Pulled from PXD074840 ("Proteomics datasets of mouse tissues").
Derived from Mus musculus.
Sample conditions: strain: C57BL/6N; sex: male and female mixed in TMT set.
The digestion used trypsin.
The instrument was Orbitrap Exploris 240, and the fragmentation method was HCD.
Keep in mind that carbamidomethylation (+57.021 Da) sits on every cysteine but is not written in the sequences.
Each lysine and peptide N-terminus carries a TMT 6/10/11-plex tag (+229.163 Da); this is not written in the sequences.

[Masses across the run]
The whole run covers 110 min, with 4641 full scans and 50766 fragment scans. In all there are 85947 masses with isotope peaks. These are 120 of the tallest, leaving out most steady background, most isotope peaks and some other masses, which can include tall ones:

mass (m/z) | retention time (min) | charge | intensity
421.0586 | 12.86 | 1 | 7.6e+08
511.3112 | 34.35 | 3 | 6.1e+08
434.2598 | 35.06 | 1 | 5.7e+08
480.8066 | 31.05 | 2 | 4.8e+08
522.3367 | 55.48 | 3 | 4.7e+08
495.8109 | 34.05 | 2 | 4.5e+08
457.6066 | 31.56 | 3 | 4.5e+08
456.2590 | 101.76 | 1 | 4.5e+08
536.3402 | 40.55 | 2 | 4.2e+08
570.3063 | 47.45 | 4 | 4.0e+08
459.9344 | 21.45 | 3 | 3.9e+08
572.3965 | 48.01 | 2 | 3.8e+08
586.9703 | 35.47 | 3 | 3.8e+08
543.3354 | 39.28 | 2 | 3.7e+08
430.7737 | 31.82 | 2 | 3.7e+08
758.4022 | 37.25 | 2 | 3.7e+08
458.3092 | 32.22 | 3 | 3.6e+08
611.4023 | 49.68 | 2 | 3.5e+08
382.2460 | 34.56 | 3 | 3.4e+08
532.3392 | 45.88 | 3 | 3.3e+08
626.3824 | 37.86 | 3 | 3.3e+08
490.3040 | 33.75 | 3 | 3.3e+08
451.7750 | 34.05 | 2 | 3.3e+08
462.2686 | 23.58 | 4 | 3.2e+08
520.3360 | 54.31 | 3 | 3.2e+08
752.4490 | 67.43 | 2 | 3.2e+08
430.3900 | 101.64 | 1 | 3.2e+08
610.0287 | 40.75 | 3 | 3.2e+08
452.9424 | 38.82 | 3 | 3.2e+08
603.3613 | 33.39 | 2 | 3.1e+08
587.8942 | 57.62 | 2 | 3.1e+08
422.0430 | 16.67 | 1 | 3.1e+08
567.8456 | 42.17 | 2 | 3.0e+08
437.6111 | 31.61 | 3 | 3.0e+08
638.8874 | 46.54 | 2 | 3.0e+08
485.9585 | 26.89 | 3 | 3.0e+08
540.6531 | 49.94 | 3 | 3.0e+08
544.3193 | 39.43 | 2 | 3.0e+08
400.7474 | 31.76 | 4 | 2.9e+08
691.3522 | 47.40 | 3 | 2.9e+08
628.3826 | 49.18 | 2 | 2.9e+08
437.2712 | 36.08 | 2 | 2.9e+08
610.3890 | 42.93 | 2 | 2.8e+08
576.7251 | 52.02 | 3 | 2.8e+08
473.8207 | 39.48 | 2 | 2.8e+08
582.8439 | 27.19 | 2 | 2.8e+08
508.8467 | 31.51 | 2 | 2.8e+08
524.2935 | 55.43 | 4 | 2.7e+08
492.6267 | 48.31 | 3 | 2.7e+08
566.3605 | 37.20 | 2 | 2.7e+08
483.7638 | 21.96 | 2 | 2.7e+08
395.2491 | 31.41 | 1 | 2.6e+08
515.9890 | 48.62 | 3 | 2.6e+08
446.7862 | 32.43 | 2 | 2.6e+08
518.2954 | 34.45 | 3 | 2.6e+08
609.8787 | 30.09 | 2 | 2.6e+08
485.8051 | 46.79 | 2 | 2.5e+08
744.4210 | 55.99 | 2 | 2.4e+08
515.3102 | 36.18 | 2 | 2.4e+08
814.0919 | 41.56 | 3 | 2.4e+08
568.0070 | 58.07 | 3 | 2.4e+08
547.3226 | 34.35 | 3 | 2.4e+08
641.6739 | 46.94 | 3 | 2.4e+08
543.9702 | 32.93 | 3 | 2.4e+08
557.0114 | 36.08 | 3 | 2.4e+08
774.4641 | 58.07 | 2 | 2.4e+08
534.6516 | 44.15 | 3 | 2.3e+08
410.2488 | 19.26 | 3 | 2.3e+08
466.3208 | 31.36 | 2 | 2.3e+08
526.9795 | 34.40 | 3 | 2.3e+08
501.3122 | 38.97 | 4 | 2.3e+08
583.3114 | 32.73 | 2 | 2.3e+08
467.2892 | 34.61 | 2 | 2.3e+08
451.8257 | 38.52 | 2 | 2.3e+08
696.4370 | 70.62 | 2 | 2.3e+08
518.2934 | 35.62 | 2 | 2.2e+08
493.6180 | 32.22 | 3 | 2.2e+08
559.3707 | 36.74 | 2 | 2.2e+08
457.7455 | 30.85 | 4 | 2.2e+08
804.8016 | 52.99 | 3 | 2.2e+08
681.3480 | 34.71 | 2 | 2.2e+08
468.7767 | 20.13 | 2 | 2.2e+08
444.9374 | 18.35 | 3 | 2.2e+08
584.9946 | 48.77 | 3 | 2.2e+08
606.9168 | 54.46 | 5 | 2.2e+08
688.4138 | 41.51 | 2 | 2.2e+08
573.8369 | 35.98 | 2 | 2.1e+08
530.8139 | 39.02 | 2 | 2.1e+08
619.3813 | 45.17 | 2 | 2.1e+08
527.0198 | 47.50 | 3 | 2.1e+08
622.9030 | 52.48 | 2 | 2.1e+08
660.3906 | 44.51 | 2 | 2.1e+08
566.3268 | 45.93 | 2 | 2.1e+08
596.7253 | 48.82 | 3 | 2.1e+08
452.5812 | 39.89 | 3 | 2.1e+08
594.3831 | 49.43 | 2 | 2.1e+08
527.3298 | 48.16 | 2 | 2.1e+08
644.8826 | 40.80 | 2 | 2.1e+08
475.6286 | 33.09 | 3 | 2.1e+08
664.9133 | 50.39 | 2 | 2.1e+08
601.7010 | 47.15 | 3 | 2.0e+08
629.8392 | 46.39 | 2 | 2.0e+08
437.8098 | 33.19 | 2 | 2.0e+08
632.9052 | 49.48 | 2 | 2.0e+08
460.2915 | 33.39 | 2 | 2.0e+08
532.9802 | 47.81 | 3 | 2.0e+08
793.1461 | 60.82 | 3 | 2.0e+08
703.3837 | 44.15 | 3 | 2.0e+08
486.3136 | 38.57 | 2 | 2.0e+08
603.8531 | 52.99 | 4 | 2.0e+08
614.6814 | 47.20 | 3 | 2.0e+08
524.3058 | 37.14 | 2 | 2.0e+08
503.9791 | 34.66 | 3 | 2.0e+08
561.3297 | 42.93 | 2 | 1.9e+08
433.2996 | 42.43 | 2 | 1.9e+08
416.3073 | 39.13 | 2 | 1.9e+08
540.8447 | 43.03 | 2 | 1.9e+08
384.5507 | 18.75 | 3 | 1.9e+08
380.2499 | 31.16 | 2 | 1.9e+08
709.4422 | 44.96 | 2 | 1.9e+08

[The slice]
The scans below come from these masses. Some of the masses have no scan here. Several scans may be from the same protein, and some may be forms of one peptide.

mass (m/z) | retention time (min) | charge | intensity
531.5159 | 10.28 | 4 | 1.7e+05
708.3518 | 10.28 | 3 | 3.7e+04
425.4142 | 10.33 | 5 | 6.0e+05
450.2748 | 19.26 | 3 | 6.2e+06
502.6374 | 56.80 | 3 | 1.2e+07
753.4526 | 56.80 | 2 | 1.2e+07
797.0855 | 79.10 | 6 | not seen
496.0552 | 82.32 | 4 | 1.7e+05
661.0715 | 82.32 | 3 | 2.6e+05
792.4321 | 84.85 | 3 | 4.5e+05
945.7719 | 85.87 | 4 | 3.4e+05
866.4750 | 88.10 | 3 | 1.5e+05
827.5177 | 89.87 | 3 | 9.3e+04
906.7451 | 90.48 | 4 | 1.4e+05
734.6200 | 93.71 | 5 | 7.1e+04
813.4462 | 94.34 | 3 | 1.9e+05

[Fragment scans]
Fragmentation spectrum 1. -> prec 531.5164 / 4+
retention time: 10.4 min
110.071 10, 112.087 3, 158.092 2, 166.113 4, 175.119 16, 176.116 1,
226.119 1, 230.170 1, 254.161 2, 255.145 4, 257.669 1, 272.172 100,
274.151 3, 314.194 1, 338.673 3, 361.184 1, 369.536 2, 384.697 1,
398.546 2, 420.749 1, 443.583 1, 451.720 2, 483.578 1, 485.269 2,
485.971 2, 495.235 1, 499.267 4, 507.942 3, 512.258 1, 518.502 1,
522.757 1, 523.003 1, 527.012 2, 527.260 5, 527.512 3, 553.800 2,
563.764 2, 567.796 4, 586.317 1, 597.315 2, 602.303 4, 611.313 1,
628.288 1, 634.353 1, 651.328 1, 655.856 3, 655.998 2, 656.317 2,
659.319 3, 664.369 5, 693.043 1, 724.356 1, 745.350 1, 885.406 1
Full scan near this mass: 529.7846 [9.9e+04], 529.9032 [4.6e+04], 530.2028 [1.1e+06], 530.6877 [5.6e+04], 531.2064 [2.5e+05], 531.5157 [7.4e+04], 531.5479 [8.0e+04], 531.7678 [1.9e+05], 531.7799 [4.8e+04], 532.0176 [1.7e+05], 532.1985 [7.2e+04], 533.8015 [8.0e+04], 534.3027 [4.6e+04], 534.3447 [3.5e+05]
Ion assignments: 175.119 y1 +R | 166.113 y2++ +R | 274.151 y4++ +SE | 338.673 y5++ +E | 226.119 y5+++ | 451.720 y7++ +PE | 495.235 y8++ +S | 563.764 y9++ +H | 628.288 y10++ +E | 257.669 b2++ +QR | 499.267 b6++ | 567.796 b7++ +H | 611.313 b8++ +S | 724.356 b10++ +PE | 158.092 y1-NH3 | 314.194 y2-NH3 | 885.406 y7-NH3 | 602.303 b8-H2O++ | 651.328 b9-NH3++ | 527.012 parent-H2O++++ | 527.260 parent-NH3++++ | 110.071 imm. H | 112.087 imm. R-NH3 | 230.170 tag ion | 527.512 parent-NH3++++ M+1
Ranked matches:
- QRPQEEHSPEESERR	0.99

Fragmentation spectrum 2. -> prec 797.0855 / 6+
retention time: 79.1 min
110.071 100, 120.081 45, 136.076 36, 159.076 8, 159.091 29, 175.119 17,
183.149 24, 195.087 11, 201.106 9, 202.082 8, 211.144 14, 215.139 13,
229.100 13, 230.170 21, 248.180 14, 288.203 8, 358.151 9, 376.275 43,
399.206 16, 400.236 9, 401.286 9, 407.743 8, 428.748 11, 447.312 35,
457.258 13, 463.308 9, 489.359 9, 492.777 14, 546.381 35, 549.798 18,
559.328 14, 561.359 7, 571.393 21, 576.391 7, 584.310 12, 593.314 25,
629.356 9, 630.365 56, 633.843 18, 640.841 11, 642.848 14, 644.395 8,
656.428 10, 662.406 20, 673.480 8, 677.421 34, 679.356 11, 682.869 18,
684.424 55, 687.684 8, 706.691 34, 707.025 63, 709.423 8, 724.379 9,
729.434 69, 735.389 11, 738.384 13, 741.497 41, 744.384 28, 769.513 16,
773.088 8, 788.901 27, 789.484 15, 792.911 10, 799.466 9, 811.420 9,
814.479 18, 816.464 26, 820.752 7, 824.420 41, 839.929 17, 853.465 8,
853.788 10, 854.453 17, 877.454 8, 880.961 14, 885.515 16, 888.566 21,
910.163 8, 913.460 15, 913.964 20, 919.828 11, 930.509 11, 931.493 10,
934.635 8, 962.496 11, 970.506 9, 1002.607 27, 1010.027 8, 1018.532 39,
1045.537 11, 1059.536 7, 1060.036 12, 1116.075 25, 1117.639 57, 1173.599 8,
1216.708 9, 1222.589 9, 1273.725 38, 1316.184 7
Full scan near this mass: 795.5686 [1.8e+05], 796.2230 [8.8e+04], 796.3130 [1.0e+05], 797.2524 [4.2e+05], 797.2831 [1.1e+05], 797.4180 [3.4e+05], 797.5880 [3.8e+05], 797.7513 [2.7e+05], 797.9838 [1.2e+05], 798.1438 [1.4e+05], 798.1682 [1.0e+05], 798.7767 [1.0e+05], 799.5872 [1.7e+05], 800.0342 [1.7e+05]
Ion assignments: 376.275 y1 +K | 447.312 y2 +A | 546.381 y3 +V | 677.421 y4 +M | 814.479 y5 +H | 407.743 y5++ | 885.515 y6 +A | 682.869 y10++ | 811.420 y12++ +EQ | 839.929 y13++ +G | 913.460 y14++ +F | 1018.532 y16++ +PL | 679.356 y16+++ | 561.359 b3 +AFI | 662.406 b4 +T | 799.466 b5 +H | 400.236 b5++ | 428.748 b6++ +G | 457.258 b7++ +G | 492.777 b8++ +A | 549.798 b9++ +N | 593.314 b10++ +S | 642.848 b11++ +V | 724.379 b12++ +Y | 788.901 b13++ +E | 824.420 b14++ +A | 880.961 b15++ +I | 962.496 b16++ +Y | 687.684 b17+++ +H | 1059.536 b18++ +G | 706.691 b18+++ | 1116.075 b19++ +I | 744.384 b19+++ | 738.384 y11-NH3++ | 1010.027 y16-NH3++ | 644.395 b4-H2O | 584.310 b10-H2O++ | 633.843 b11-H2O++ | 183.149 internal-IP-CO | 195.087 internal-HG | 201.106 internal-PM-CO | 202.082 internal-NS | 211.144 internal-IP | 215.139 internal-IT | 229.100 internal-PM | 358.151 internal-YHG | 399.206 internal-GIPM | 110.071 imm. H | 120.081 imm. F | 136.076 imm. Y | 230.170 tag ion | 707.025 b18+++ M+1 | 913.964 y14++ M+1 | 1060.036 b18++ M+1
Ranked matches:
- AFITHGGANSVYEAIYHGIPMIGIPLFGEQHDNIAHMVAK	0.99

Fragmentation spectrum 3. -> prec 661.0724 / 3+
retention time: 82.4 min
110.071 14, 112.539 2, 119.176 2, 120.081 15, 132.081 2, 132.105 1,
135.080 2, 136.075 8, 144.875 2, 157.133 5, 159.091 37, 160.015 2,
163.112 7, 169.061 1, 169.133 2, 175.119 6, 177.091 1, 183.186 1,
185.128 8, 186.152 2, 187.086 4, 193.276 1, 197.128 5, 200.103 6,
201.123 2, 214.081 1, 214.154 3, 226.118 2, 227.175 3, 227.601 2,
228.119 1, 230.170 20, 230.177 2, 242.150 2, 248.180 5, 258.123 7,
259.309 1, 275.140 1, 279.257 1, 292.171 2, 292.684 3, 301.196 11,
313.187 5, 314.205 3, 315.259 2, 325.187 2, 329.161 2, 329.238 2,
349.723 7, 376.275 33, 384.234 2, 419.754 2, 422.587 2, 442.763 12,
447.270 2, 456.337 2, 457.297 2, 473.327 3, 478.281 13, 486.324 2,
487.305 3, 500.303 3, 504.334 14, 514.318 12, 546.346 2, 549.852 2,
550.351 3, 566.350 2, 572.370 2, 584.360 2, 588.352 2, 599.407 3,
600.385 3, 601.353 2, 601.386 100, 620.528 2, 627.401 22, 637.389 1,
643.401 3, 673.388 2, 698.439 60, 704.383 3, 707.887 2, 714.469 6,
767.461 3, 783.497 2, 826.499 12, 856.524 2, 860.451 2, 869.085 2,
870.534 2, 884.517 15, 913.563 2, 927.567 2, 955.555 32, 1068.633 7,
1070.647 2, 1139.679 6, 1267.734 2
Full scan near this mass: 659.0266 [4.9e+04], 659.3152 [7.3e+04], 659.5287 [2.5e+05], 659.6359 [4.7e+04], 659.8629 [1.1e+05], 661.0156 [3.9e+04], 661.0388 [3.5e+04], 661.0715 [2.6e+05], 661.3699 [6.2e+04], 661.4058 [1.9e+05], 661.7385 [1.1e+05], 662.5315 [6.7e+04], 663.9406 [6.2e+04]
Ion assignments: 376.275 y1 +K | 504.334 y2 +Q | 601.386 y3 +P | 301.196 y3++ | 714.469 y4 +I | 913.563 y6 +AQ | 329.238 b1 +V | 514.318 b3 +NA | 627.401 b4 +I | 698.439 b5 +A | 884.517 b6 +W | 955.555 b7 +A | 1068.633 b8 +L | 1139.679 b9 +A | 1267.734 b10 +Q | 487.305 y2-NH3 | 584.360 y3-NH3 | 292.684 y3-NH3++ | 486.324 a3 | 599.407 a4 | 856.524 a6 | 157.133 internal-AI-CO | 185.128 internal-AI | 200.103 internal-AQ | 214.154 internal-QI-CO | 226.118 internal-PQ | 242.150 internal-QI | 258.123 internal-AW | 313.187 internal-LAQ | 329.161 internal-AWA | 159.091 imm. W | 230.170 tag ion
Ranked matches:
- VNAIAWALAQIPQK	0.99

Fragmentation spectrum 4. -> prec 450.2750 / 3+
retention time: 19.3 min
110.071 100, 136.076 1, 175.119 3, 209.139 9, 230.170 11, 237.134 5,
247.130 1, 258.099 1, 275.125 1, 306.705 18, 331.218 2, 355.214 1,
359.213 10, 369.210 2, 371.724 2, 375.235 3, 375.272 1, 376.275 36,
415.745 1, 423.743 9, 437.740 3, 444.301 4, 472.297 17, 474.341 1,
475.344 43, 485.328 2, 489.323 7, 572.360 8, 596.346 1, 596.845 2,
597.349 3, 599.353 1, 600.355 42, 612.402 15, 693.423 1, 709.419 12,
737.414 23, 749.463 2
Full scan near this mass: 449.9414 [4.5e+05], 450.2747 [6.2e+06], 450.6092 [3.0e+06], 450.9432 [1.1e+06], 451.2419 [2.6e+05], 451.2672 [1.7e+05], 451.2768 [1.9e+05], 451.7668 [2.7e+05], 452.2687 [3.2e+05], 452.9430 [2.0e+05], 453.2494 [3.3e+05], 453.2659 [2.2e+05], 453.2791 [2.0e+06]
Ion assignments: 376.275 y1 +K | 475.344 y2 +V | 612.402 y3 +H | 306.705 y3++ | 749.463 y4 +H | 375.235 y4++ | 359.213 b1 +E | 472.297 b2 +L | 600.355 b3 +Q | 737.414 b4 +H | 369.210 b4++ | 437.740 b5++ +H | 331.218 a1 | 444.301 a2 | 572.360 a3 | 709.419 a4 | 209.139 internal-HV-CO | 237.134 internal-HV | 247.130 internal-HH-CO | 275.125 internal-HH | 110.071 imm. H | 230.170 tag ion
Ranked matches:
- ELQHHVK	0.99

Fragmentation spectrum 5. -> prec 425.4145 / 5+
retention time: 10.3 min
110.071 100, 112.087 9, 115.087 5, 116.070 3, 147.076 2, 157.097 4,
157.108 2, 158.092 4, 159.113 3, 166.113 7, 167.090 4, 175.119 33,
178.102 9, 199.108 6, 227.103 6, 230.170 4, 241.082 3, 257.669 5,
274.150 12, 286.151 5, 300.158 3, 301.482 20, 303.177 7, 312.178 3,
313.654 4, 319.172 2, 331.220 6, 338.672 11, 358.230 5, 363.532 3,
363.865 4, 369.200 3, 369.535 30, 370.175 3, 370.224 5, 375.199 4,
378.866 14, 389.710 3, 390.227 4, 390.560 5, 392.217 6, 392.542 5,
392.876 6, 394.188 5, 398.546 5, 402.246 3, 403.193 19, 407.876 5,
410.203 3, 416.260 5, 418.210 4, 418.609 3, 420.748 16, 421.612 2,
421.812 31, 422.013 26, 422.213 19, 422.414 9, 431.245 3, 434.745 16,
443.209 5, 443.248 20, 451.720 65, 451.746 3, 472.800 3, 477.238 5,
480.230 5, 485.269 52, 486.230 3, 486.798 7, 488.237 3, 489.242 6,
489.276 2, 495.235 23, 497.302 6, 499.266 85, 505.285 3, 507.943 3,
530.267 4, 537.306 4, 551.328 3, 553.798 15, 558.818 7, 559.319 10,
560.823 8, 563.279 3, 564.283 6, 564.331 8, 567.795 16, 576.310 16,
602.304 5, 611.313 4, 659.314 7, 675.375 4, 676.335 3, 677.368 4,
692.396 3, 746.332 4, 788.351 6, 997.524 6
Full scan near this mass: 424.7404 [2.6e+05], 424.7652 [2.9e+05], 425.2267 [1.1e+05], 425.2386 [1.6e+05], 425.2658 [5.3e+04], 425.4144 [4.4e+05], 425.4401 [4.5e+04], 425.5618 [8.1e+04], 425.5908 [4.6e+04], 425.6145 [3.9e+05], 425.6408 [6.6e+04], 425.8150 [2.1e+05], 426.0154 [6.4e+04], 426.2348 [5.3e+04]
Same neutral mass as scan 1, in a different charge state and at about the same time. Recurring here: that scan's b7++, b8++, y1, y2++, y4++, y5++, y7++ and y8++.
Ion assignments: 175.119 y1 +R | 331.220 y2 +R | 166.113 y2++ | 274.150 y4++ +SE | 676.335 y5 +E | 338.672 y5++ | 403.193 y6++ +E | 451.720 y7++ +P | 301.482 y7+++ | 495.235 y8++ +S | 358.230 b1 +Q | 257.669 b2++ +R | 370.224 b4++ +PQ | 434.745 b5++ +E | 997.524 b6 +E | 499.266 b6++ | 567.795 b7++ +H | 378.866 b7+++ | 611.313 b8++ +S | 407.876 b8+++ | 157.108 y1-H2O | 158.092 y1-NH3 | 530.267 y4-NH3 | 659.314 y5-NH3 | 788.351 y6-NH3 | 394.188 y6-H2O++ | 443.209 y7-NH3++ | 486.230 y8-H2O++ | 497.302 b2-NH3 | 602.304 b8-H2O++ | 421.812 parent-H2O^5 | 422.013 parent-NH3^5 | 199.108 internal-PE-CO | 227.103 internal-PE | 286.151 internal-ER | 110.071 imm. H | 112.087 imm. R-NH3 | 230.170 tag ion | 422.213 parent-NH3^5 M+1 | 422.414 parent-NH3^5 M+2
Ranked matches:
- QRPQEEHSPEESERR	0.99

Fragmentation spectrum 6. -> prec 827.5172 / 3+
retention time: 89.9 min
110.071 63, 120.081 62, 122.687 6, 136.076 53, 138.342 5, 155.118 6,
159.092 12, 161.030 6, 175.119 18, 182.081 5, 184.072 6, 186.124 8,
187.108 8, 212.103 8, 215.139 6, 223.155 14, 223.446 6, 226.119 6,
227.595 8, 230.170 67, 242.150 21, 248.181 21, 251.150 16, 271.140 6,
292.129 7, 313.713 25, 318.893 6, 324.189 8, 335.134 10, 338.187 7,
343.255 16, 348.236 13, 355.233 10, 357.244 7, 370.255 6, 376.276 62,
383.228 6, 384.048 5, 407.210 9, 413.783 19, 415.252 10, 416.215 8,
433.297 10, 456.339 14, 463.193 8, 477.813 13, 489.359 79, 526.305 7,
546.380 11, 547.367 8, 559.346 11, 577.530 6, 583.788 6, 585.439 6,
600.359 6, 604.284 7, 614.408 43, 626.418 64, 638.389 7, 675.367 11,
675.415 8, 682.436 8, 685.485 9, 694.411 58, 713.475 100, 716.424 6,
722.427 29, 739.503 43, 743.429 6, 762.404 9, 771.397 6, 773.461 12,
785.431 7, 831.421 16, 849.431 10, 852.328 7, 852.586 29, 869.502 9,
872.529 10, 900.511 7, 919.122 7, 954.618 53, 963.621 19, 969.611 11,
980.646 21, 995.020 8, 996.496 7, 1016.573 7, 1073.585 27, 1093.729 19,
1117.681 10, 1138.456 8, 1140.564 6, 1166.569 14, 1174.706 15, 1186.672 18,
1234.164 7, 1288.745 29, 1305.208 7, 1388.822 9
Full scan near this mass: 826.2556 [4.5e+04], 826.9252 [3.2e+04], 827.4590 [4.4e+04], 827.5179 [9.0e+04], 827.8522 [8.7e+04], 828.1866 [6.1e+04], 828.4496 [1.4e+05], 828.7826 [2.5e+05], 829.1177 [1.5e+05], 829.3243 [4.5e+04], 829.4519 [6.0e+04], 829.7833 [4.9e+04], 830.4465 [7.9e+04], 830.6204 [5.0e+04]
Ion assignments: 376.276 y1 +K | 489.359 y2 +L | 626.418 y3 +H | 313.713 y3++ | 739.503 y4 +L | 370.255 y4++ | 852.586 y5 +L | 980.646 y6 +Q | 1093.729 y7 +I | 547.367 y7++ | 682.436 y10++ +GNV | 343.255 b1 +L | 456.339 b2 +L | 614.408 b4 +GT | 713.475 b5 +V | 954.618 b7 +IQ | 1117.681 b8 +Y | 1174.706 b9 +G | 1288.745 b10 +N | 963.621 y6-NH3 | 685.485 a5 | 223.155 internal-LH-CO | 242.150 internal-IQ | 251.150 internal-LH | 271.140 internal-GNV | 292.129 internal-QY | 335.134 internal-YGN | 355.233 internal-IQL | 463.193 internal-QYGN | 110.071 imm. H | 136.076 imm. Y | 230.170 tag ion
Ranked matches:
- LLGTVIQYGNVIQLLHLK	0.99
Probably mixed in: ANPYSSFSTLLGFFPSIIHR, 3+, precursor 828.45. Ions: 175.119 y1 | 415.252 b2 | 675.367 b4 | 722.427 y6 | 849.431 b6 | 869.502 y7 | 996.496 b7 | 1016.573 y8 | 1073.585 y9 | 1186.672 y10

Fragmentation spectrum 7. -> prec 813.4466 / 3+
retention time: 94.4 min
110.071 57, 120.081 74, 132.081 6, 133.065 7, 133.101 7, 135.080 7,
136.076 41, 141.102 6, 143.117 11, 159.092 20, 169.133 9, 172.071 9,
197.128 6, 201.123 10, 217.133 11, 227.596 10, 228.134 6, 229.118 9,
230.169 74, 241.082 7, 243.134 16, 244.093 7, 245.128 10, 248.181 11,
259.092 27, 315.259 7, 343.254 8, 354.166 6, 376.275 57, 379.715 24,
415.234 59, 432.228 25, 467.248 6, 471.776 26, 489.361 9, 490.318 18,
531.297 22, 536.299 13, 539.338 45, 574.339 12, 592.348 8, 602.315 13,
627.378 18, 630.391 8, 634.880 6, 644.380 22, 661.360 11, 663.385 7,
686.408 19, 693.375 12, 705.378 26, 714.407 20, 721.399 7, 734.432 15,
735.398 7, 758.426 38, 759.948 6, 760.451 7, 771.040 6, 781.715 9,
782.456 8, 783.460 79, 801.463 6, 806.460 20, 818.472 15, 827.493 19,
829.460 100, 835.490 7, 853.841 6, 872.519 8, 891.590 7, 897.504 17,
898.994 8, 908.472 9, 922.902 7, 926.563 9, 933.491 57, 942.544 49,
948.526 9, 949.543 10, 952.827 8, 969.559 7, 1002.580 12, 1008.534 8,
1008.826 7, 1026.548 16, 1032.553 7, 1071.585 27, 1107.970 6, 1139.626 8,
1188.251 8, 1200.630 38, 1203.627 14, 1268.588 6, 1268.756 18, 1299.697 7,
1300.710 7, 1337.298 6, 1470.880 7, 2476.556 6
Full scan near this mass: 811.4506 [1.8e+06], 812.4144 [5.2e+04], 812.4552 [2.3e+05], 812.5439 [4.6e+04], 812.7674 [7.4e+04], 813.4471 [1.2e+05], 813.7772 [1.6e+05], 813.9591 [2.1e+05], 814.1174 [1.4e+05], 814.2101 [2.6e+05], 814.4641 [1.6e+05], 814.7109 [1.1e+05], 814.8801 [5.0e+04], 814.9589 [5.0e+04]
Ion assignments: 376.275 y1 +K | 539.338 y2 +Y | 686.408 y3 +F | 783.460 y4 +P | 897.504 y5 +N | 1026.548 y6 +E | 1139.626 y7 +I | 432.228 b2 +SD | 531.297 b3 +V | 644.380 b4 +L | 758.426 b5 +N | 829.460 b6 +A | 942.544 b7 +L | 1071.585 b8 +E | 1200.630 b9 +E | 1299.697 b10 +V | 1008.534 y6-H2O | 801.463 a6 | 120.081 imm. F | 136.076 imm. Y | 230.169 tag ion | 1300.710 b10 M+1
Ranked matches:
- SDVLNALEEVIENPFYK	0.99
Probably mixed in: GISSMLDVNGLFSLAHITQLVLSHNK, 4+, precursor 813.96. Ions: 490.318 y2 | 574.339 b4 | 627.378 y3 | 705.378 b5 | 714.407 y4 | 827.493 y5 | 926.563 y6 | 933.491 b7 | 1032.553 b8 | 1203.627 b10 | 1268.756 y9

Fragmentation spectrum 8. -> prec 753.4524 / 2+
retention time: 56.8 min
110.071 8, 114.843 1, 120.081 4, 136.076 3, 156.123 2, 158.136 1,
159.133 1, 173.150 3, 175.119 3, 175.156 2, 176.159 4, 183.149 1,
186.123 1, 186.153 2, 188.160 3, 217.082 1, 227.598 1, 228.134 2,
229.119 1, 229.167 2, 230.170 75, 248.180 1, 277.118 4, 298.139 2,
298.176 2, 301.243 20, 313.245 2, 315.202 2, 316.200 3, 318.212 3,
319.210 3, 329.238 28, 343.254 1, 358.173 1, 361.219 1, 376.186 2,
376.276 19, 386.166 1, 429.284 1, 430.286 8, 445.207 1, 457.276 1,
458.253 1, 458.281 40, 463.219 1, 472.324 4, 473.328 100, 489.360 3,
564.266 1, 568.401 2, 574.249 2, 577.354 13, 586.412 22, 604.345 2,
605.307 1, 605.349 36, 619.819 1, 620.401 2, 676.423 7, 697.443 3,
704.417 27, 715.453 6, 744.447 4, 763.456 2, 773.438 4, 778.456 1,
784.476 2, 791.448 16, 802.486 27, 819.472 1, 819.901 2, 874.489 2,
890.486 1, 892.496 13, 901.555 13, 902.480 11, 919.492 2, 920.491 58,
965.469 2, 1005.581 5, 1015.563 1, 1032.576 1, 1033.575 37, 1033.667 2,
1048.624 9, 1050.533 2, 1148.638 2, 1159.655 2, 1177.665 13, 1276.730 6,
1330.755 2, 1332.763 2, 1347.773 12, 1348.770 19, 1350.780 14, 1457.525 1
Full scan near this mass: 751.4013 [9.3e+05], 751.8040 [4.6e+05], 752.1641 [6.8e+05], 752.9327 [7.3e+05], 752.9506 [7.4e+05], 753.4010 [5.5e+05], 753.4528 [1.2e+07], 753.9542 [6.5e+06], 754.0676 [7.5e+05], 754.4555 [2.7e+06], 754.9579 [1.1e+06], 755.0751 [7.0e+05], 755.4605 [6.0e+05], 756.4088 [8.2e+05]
Ion assignments: 376.276 y1 +K | 473.328 y2 +P | 586.412 y3 +L | 715.453 y4 +E | 802.486 y5 +S | 901.555 y6 +V | 1048.624 y7 +F | 1177.665 y8 +E | 329.238 b1 +V | 458.281 b2 +E | 605.349 b3 +F | 704.417 b4 +V | 791.448 b5 +S | 920.491 b6 +E | 1033.575 b7 +L | 568.401 y3-H2O | 697.443 y4-H2O | 784.476 y5-H2O | 1159.655 y8-H2O | 773.438 b5-H2O | 902.480 b6-H2O | 1015.563 b7-H2O | 301.243 a1 | 430.286 a2 | 577.354 a3 | 676.423 a4 | 763.456 a5 | 892.496 a6 | 1005.581 a7 | 744.447 parent-H2O++ | 217.082 internal-SE | 277.118 internal-EF | 358.173 internal-EFV-H2O | 376.186 internal-EFV | 463.219 internal-EFVS | 120.081 imm. F | 230.170 tag ion
Ranked matches:
- VEFVSELPK	0.99

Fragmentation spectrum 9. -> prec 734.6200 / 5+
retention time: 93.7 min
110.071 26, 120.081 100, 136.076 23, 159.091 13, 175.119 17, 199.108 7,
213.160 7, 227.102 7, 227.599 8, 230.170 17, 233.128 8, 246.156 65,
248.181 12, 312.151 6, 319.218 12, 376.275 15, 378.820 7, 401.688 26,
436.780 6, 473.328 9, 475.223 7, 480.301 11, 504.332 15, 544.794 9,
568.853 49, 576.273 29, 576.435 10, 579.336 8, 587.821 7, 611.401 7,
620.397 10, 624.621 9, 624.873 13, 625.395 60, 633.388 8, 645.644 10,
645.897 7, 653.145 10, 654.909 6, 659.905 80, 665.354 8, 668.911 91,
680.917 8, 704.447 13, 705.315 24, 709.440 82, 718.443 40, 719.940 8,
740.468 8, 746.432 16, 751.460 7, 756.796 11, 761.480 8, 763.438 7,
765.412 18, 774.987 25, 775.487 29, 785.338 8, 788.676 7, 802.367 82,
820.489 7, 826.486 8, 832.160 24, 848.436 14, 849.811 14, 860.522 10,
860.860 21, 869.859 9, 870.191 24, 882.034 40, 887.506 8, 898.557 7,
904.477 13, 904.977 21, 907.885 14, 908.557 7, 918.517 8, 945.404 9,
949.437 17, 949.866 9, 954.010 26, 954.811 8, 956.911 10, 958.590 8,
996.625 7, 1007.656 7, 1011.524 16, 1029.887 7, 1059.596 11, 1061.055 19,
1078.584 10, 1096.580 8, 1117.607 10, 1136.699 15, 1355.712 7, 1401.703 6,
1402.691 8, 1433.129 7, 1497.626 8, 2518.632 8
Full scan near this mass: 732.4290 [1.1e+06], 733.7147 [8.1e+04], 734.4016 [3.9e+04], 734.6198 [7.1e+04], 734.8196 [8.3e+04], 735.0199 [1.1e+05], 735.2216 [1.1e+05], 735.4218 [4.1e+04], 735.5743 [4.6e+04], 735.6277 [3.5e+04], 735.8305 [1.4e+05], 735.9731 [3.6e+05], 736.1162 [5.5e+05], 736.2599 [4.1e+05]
Ion assignments: 175.119 y1 +R | 246.156 y2 +A | 576.273 y5 +NTD | 705.315 y6 +E | 802.367 y7 +P | 401.688 y7++ | 949.437 y8 +F | 475.223 y8++ | 1401.703 y12 | 904.477 y15++ +LHR | 954.010 y16++ +V | 1011.524 y17++ +D | 1061.055 y18++ +V | 1117.607 y19++ +L | 1007.656 b7 | 504.332 b7++ | 1136.699 b8 +E | 568.853 b8++ | 625.395 b9++ +L | 668.911 b10++ +S | 718.443 b11++ +V | 774.987 b12++ +L | 882.034 b14++ +VD | 756.796 b18+++ | 832.160 b20+++ +PE | 869.859 b21+++ +L | 785.338 y7-NH3 | 659.905 b10-H2O++ | 709.440 b11-H2O++ | 199.108 internal-PE-CO | 213.160 internal-LV | 227.102 internal-PE | 110.071 imm. H | 120.081 imm. F | 230.170 tag ion | 775.487 b12++ M+1 | 870.191 b21+++ M+1 | 904.977 y15++ M+1
Ranked matches:
- LRPLVQAELSVLVDVLHRPELLFPENTDAR	0.99

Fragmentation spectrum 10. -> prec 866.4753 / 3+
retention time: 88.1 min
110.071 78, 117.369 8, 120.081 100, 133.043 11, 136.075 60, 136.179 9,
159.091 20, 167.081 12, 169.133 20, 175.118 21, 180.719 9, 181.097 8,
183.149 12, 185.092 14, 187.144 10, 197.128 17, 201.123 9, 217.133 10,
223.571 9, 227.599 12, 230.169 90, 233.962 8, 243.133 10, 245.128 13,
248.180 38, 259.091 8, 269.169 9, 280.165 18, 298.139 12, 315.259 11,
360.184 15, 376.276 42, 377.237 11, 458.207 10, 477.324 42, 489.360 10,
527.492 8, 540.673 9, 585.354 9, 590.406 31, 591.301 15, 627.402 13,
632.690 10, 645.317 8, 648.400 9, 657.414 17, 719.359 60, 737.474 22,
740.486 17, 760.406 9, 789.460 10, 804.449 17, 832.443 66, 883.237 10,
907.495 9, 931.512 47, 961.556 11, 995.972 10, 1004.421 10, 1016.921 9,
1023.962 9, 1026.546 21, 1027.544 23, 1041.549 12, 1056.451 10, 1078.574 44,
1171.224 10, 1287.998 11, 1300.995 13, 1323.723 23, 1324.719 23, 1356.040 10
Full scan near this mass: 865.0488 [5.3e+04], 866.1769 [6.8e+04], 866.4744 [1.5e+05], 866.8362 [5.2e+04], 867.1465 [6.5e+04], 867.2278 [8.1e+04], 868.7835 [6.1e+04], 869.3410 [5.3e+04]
Ion assignments: 376.276 y1 +K | 477.324 y2 +T | 590.406 y3 +L | 737.474 y4 +F | 1026.546 y6 +CE | 1323.723 y9 +PSI | 591.301 b3 +TME | 719.359 b4 +Q | 832.443 b5 +I | 931.512 b6 +V | 1078.574 b7 +F | 804.449 a5 | 458.207 internal-PSIC | 120.081 imm. F | 133.043 imm. C(cam) | 230.169 tag ion | 1027.544 y6 M+1 | 1324.719 y9 M+1
Ranked matches:
- TMEQIVFPVPSICEFLTK	0.99

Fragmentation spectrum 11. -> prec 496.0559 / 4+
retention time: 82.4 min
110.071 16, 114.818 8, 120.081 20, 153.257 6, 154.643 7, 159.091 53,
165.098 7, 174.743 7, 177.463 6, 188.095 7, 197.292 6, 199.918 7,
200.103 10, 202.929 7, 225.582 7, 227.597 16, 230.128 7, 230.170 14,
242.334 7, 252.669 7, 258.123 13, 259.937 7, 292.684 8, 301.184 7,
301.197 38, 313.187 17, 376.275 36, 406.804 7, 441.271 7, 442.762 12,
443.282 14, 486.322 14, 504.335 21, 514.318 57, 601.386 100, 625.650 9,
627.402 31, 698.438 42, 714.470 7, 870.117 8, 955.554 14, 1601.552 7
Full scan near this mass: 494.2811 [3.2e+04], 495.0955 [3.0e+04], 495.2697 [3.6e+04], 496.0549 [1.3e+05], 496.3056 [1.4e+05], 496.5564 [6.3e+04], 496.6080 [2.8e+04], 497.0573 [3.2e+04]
Same neutral mass as scan 3, in a different charge state and at about the same time. The peaks in common include scan 3's b4, b5, b7, y1, y2, y3, y3++ and y4.
Ion assignments: 376.275 y1 +K | 504.335 y2 +Q | 252.669 y2++ | 601.386 y3 +P | 301.197 y3++ | 714.470 y4 +I | 443.282 b2 +VN | 514.318 b3 +A | 627.402 b4 +I | 698.438 b5 +A | 955.554 b7 +WA | 292.684 y3-NH3++ | 486.322 a3 | 200.103 internal-AQ | 230.128 internal-AW-CO | 258.123 internal-AW | 313.187 internal-LAQ | 159.091 imm. W | 230.170 tag ion
Ranked matches:
- VNAIAWALAQIPQK	0.99

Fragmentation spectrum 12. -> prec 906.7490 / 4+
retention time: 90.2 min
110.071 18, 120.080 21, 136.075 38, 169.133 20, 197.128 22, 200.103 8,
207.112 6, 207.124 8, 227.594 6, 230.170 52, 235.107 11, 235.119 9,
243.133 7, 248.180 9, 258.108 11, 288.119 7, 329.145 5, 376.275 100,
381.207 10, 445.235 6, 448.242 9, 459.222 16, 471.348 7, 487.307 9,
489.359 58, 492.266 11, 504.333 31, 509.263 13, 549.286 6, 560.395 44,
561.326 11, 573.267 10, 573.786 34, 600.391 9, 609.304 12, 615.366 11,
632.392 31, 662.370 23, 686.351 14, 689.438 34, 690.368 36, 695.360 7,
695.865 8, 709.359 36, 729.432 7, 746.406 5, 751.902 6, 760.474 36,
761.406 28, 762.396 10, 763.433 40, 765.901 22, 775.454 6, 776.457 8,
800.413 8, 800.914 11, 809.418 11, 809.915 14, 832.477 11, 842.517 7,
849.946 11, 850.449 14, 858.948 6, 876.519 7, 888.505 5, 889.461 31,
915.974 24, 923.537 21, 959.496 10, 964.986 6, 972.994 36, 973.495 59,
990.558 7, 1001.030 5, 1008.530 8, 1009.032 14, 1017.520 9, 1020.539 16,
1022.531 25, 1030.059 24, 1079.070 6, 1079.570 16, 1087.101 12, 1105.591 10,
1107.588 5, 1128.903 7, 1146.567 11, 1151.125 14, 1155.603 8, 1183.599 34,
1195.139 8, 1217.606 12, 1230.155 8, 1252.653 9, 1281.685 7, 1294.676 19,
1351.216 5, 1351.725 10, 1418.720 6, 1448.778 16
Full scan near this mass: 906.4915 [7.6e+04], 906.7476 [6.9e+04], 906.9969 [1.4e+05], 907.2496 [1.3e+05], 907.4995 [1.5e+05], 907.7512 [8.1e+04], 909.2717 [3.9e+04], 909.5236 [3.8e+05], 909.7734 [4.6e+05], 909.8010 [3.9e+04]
Ion assignments: 376.275 y1 +K | 489.359 y2 +I | 560.395 y3 +A | 689.438 y4 +E | 760.474 y5 +A | 923.537 y6 +Y | 662.370 y10++ | 448.242 b2 +SM | 561.326 b3 +L | 690.368 b4 +E | 761.406 b5 +A | 889.461 b6 +Q | 1017.520 b7 +Q | 1146.567 b8 +E | 1217.606 b9 +A | 1030.059 b14++ | 1151.125 b16++ +LE | 1230.155 b18++ +SA | 1294.676 b19++ +E | 1351.216 b20++ +L | 471.348 y2-H2O | 288.119 internal-ESA | 329.145 internal-EAQ | 600.391 internal-ELK | 729.432 internal-EELK | 136.075 imm. Y | 230.170 tag ion | 1351.725 b20++ M+1
Ranked matches:
- SMLEAQQEALEELKLESAELYAEAIK	0.99

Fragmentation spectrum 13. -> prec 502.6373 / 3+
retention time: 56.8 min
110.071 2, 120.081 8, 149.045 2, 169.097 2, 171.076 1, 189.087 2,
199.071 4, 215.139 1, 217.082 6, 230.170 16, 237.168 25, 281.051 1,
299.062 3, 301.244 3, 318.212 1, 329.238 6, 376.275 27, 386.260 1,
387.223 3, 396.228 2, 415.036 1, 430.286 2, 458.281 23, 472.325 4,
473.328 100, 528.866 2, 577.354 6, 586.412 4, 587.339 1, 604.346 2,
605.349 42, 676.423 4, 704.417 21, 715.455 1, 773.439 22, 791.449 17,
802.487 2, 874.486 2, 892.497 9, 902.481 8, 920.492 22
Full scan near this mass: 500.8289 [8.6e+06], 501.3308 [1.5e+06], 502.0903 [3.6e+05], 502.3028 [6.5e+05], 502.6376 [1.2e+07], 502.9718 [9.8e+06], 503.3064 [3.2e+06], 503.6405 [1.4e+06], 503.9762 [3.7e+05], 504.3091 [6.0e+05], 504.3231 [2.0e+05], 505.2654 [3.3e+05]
The same neutral mass as scan 8, in a different charge state and at about the same time. Recurring here: scan 8's b4, b5, b6, y1, y2, y3, y4 and y5.
Ion assignments: 376.275 y1 +K | 473.328 y2 +P | 237.168 y2++ | 586.412 y3 +L | 715.455 y4 +E | 802.487 y5 +S | 329.238 b1 +V | 458.281 b2 +E | 605.349 b3 +F | 704.417 b4 +V | 791.449 b5 +S | 920.492 b6 +E | 587.339 b3-H2O | 773.439 b5-H2O | 902.481 b6-H2O | 301.244 a1 | 430.286 a2 | 577.354 a3 | 676.423 a4 | 892.497 a6 | 189.087 internal-SE-CO | 199.071 internal-SE-H2O | 217.082 internal-SE | 120.081 imm. F | 230.170 tag ion
Ranked matches:
- VEFVSELPK	0.99

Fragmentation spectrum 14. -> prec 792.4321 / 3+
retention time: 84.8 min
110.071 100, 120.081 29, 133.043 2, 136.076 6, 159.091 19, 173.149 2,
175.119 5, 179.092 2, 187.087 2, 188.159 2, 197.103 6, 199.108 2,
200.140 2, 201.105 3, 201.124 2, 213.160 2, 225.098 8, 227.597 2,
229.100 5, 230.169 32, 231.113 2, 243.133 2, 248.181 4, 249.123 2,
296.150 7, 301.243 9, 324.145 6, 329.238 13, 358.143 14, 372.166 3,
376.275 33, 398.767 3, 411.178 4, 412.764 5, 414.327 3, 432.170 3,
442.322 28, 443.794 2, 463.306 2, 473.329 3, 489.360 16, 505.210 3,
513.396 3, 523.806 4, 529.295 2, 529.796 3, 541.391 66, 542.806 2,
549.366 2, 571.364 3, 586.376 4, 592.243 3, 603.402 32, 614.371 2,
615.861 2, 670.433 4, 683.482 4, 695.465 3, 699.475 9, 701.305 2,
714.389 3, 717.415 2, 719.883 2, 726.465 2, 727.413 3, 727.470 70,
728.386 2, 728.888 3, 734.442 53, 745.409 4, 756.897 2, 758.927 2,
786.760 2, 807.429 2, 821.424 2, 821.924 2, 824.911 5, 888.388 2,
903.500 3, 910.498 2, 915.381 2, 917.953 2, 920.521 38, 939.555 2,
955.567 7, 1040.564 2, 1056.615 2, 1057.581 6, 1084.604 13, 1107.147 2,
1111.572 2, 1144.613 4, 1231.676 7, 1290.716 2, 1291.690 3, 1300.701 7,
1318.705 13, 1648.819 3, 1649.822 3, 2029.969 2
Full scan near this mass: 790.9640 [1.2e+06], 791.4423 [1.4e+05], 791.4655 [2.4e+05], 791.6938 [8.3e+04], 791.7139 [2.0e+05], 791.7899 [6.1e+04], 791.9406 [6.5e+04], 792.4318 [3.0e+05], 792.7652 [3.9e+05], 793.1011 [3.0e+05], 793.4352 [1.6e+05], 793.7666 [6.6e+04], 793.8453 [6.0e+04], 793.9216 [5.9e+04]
Ion assignments: 376.275 y1 +K | 489.360 y2 +I | 603.402 y3 +N | 734.442 y4 +M | 920.521 y5 +W | 1057.581 y6 +H | 529.295 y6++ | 1144.613 y7 +S | 1291.690 y8 +F | 1648.819 y11 +PME | 824.911 y11++ | 917.953 y12++ +W | 329.238 b1 +V | 442.322 b2 +L | 541.391 b3 +V | 727.470 b4 +W | 955.567 b6 +PM | 1084.604 b7 +E | 1231.676 b8 +F | 1318.705 b9 +S | 728.386 b10++ +H | 821.424 b11++ +W | 586.376 y3-NH3 | 717.415 y4-NH3 | 903.500 y5-NH3 | 1300.701 b9-H2O | 301.243 a1 | 414.327 a2 | 513.396 a3 | 699.475 a4 | 1056.615 a7 | 1290.716 a9 | 786.760 parent-NH3+++ | 197.103 internal-SH-CO | 201.105 internal-PM-CO | 213.160 internal-LV | 225.098 internal-SH | 229.100 internal-PM | 296.150 internal-HW-CO | 324.145 internal-HW | 358.143 internal-PME | 372.166 internal-FSH | 411.178 internal-SHW | 432.170 internal-WMN | 505.210 internal-PMEF | 592.243 internal-PMEFS | 110.071 imm. H | 120.081 imm. F | 159.091 imm. W | 230.169 tag ion | 728.888 b10++ M+1 | 821.924 b11++ M+1 | 1649.822 y11 M+1
Ranked matches:
- VLVWPMEFSHWMNIK	0.99

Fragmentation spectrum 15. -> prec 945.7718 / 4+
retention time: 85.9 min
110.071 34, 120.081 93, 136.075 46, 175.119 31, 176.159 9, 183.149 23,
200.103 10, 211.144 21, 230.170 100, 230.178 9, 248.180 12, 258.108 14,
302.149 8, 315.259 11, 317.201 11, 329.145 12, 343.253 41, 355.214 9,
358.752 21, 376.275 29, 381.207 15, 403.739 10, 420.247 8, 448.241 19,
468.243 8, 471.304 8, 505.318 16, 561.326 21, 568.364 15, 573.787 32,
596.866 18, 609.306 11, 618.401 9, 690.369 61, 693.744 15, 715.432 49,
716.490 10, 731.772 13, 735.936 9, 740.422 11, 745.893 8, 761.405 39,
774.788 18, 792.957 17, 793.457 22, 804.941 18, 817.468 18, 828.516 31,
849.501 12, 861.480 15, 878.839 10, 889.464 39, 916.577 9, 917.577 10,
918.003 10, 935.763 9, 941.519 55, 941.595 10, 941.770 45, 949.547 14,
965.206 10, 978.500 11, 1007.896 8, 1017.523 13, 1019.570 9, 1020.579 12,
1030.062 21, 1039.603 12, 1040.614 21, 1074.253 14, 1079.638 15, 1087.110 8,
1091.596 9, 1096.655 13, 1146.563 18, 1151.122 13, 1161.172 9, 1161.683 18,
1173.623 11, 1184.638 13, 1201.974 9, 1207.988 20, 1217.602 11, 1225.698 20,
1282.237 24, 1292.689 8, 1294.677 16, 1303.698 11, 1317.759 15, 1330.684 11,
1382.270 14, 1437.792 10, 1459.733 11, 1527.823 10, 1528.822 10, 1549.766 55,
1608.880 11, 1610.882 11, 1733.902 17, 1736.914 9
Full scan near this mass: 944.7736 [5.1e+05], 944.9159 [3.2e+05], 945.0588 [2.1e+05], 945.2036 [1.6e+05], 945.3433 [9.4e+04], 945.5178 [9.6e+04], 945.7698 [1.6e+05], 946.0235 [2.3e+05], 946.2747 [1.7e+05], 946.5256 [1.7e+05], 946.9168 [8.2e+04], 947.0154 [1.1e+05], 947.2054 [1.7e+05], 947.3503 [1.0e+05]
Compared with scan 12, this peptide measures about 156.09 Da heavier. Recurring here: that scan's b5, b6, b7, b8, b9, b14++, b16++ and b19++. Shifted by that mass, divided by the ion's charge: that scan's y3 to 716.490 (y4 here), y5 to 916.577 (y6 here), y6 to 1079.638 (y7 here), y10++ to 740.422 (y11++ here).
Ion assignments: 175.119 y1 +R | 716.490 y4 +AIK | 358.752 y4++ | 916.577 y6 +AE | 1079.638 y7 +Y | 596.866 y8++ +L | 740.422 y11++ +SAE | 1608.880 y12 +E | 804.941 y12++ | 861.480 y13++ +L | 693.744 y14+++ +K | 1096.655 y15++ +L | 1161.172 y16++ +E | 1225.698 y17++ +E | 817.468 y17+++ | 1282.237 y18++ +L | 1317.759 y19++ +A | 878.839 y19+++ | 1382.270 y20++ +E | 317.201 b1 +S | 448.241 b2 +M | 561.326 b3 +L | 690.369 b4 +E | 761.405 b5 +A | 889.464 b6 +Q | 1017.523 b7 +Q | 1146.563 b8 +E | 1217.602 b9 +A | 1330.684 b10 +L | 1459.733 b11 +E | 1030.062 b14++ +ELK | 1151.122 b16++ +LE | 1294.677 b19++ +SAE | 828.516 y5-NH3 | 1437.792 y21-NH3++ | 420.247 a2 | 941.519 parent-NH3++++ | 200.103 internal-AQ | 258.108 internal-QE | 329.145 internal-EAQ | 136.075 imm. Y | 230.170 tag ion | 917.577 y6 M+1 | 941.770 parent-NH3++++ M+1 | 1161.683 y16++ M+1
Ranked matches:
- SMLEAQQEALEELKLESAELYAEAIKR	0.99

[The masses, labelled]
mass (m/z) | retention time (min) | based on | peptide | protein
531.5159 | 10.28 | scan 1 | QRPQEEHSPEESERR | Mrpl40
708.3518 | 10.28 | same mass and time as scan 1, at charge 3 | QRPQEEHSPEESERR | Mrpl40
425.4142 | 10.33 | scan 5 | QRPQEEHSPEESERR | Mrpl40
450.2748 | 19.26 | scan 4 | ELQHHVK | Acsm1
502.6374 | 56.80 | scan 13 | VEFVSELPK | Acsm1
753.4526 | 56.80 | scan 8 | VEFVSELPK | Acsm1
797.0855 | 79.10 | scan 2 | AFITHGGANSVYEAIYHGIPMIGIPLFGEQHDNIAHMVAK | a variant or close relative of Ugt2b17
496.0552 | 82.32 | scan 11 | VNAIAWALAQIPQK | a variant or close relative of Ugt2b17
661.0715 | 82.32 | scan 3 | VNAIAWALAQIPQK | a variant or close relative of Ugt2b17
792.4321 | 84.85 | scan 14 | VLVWPMEFSHWMNIK | Ugt2b17
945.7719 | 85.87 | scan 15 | SMLEAQQEALEELKLESAELYAEAIKR | Mrpl40
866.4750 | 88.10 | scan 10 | TMEQIVFPVPSICEFLTK | Itpr1
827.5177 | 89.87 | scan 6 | LLGTVIQYGNVIQLLHLK | Itpr1
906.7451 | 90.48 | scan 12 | SMLEAQQEALEELKLESAELYAEAIK | Mrpl40
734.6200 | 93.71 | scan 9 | LRPLVQAELSVLVDVLHRPELLFPENTDAR | Itpr1
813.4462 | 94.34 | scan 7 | SDVLNALEEVIENPFYK | Ugt2b17

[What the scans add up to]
- Scans 1, 5, 12 and 15: 3 peptides of Large ribosomal subunit protein mL40 (Mrpl40, Q9Z2Q5). These scans cover residues 100-114 and 138-164 of its 206 residues.
- Scans 2, 3, 7, 11 and 14: 4 peptides of UDP-glucuronosyltransferase 2B17 (Ugt2b17, P17717) or of its close relatives.
- Scans 4, 8 and 13: 2 peptides of Acyl-coenzyme A synthetase ACSM1, mitochondrial (Acsm1, Q91VA0). These scans cover residues 528-534 and 546-554 of its 573 residues.
- Scans 6, 9 and 10: 3 peptides of Inositol 1,4,5-trisphosphate-gated calcium channel ITPR1 (Itpr1, P11881). These scans cover residues 110-127, 1614-1643 and 2203-2220 of its 2749 residues.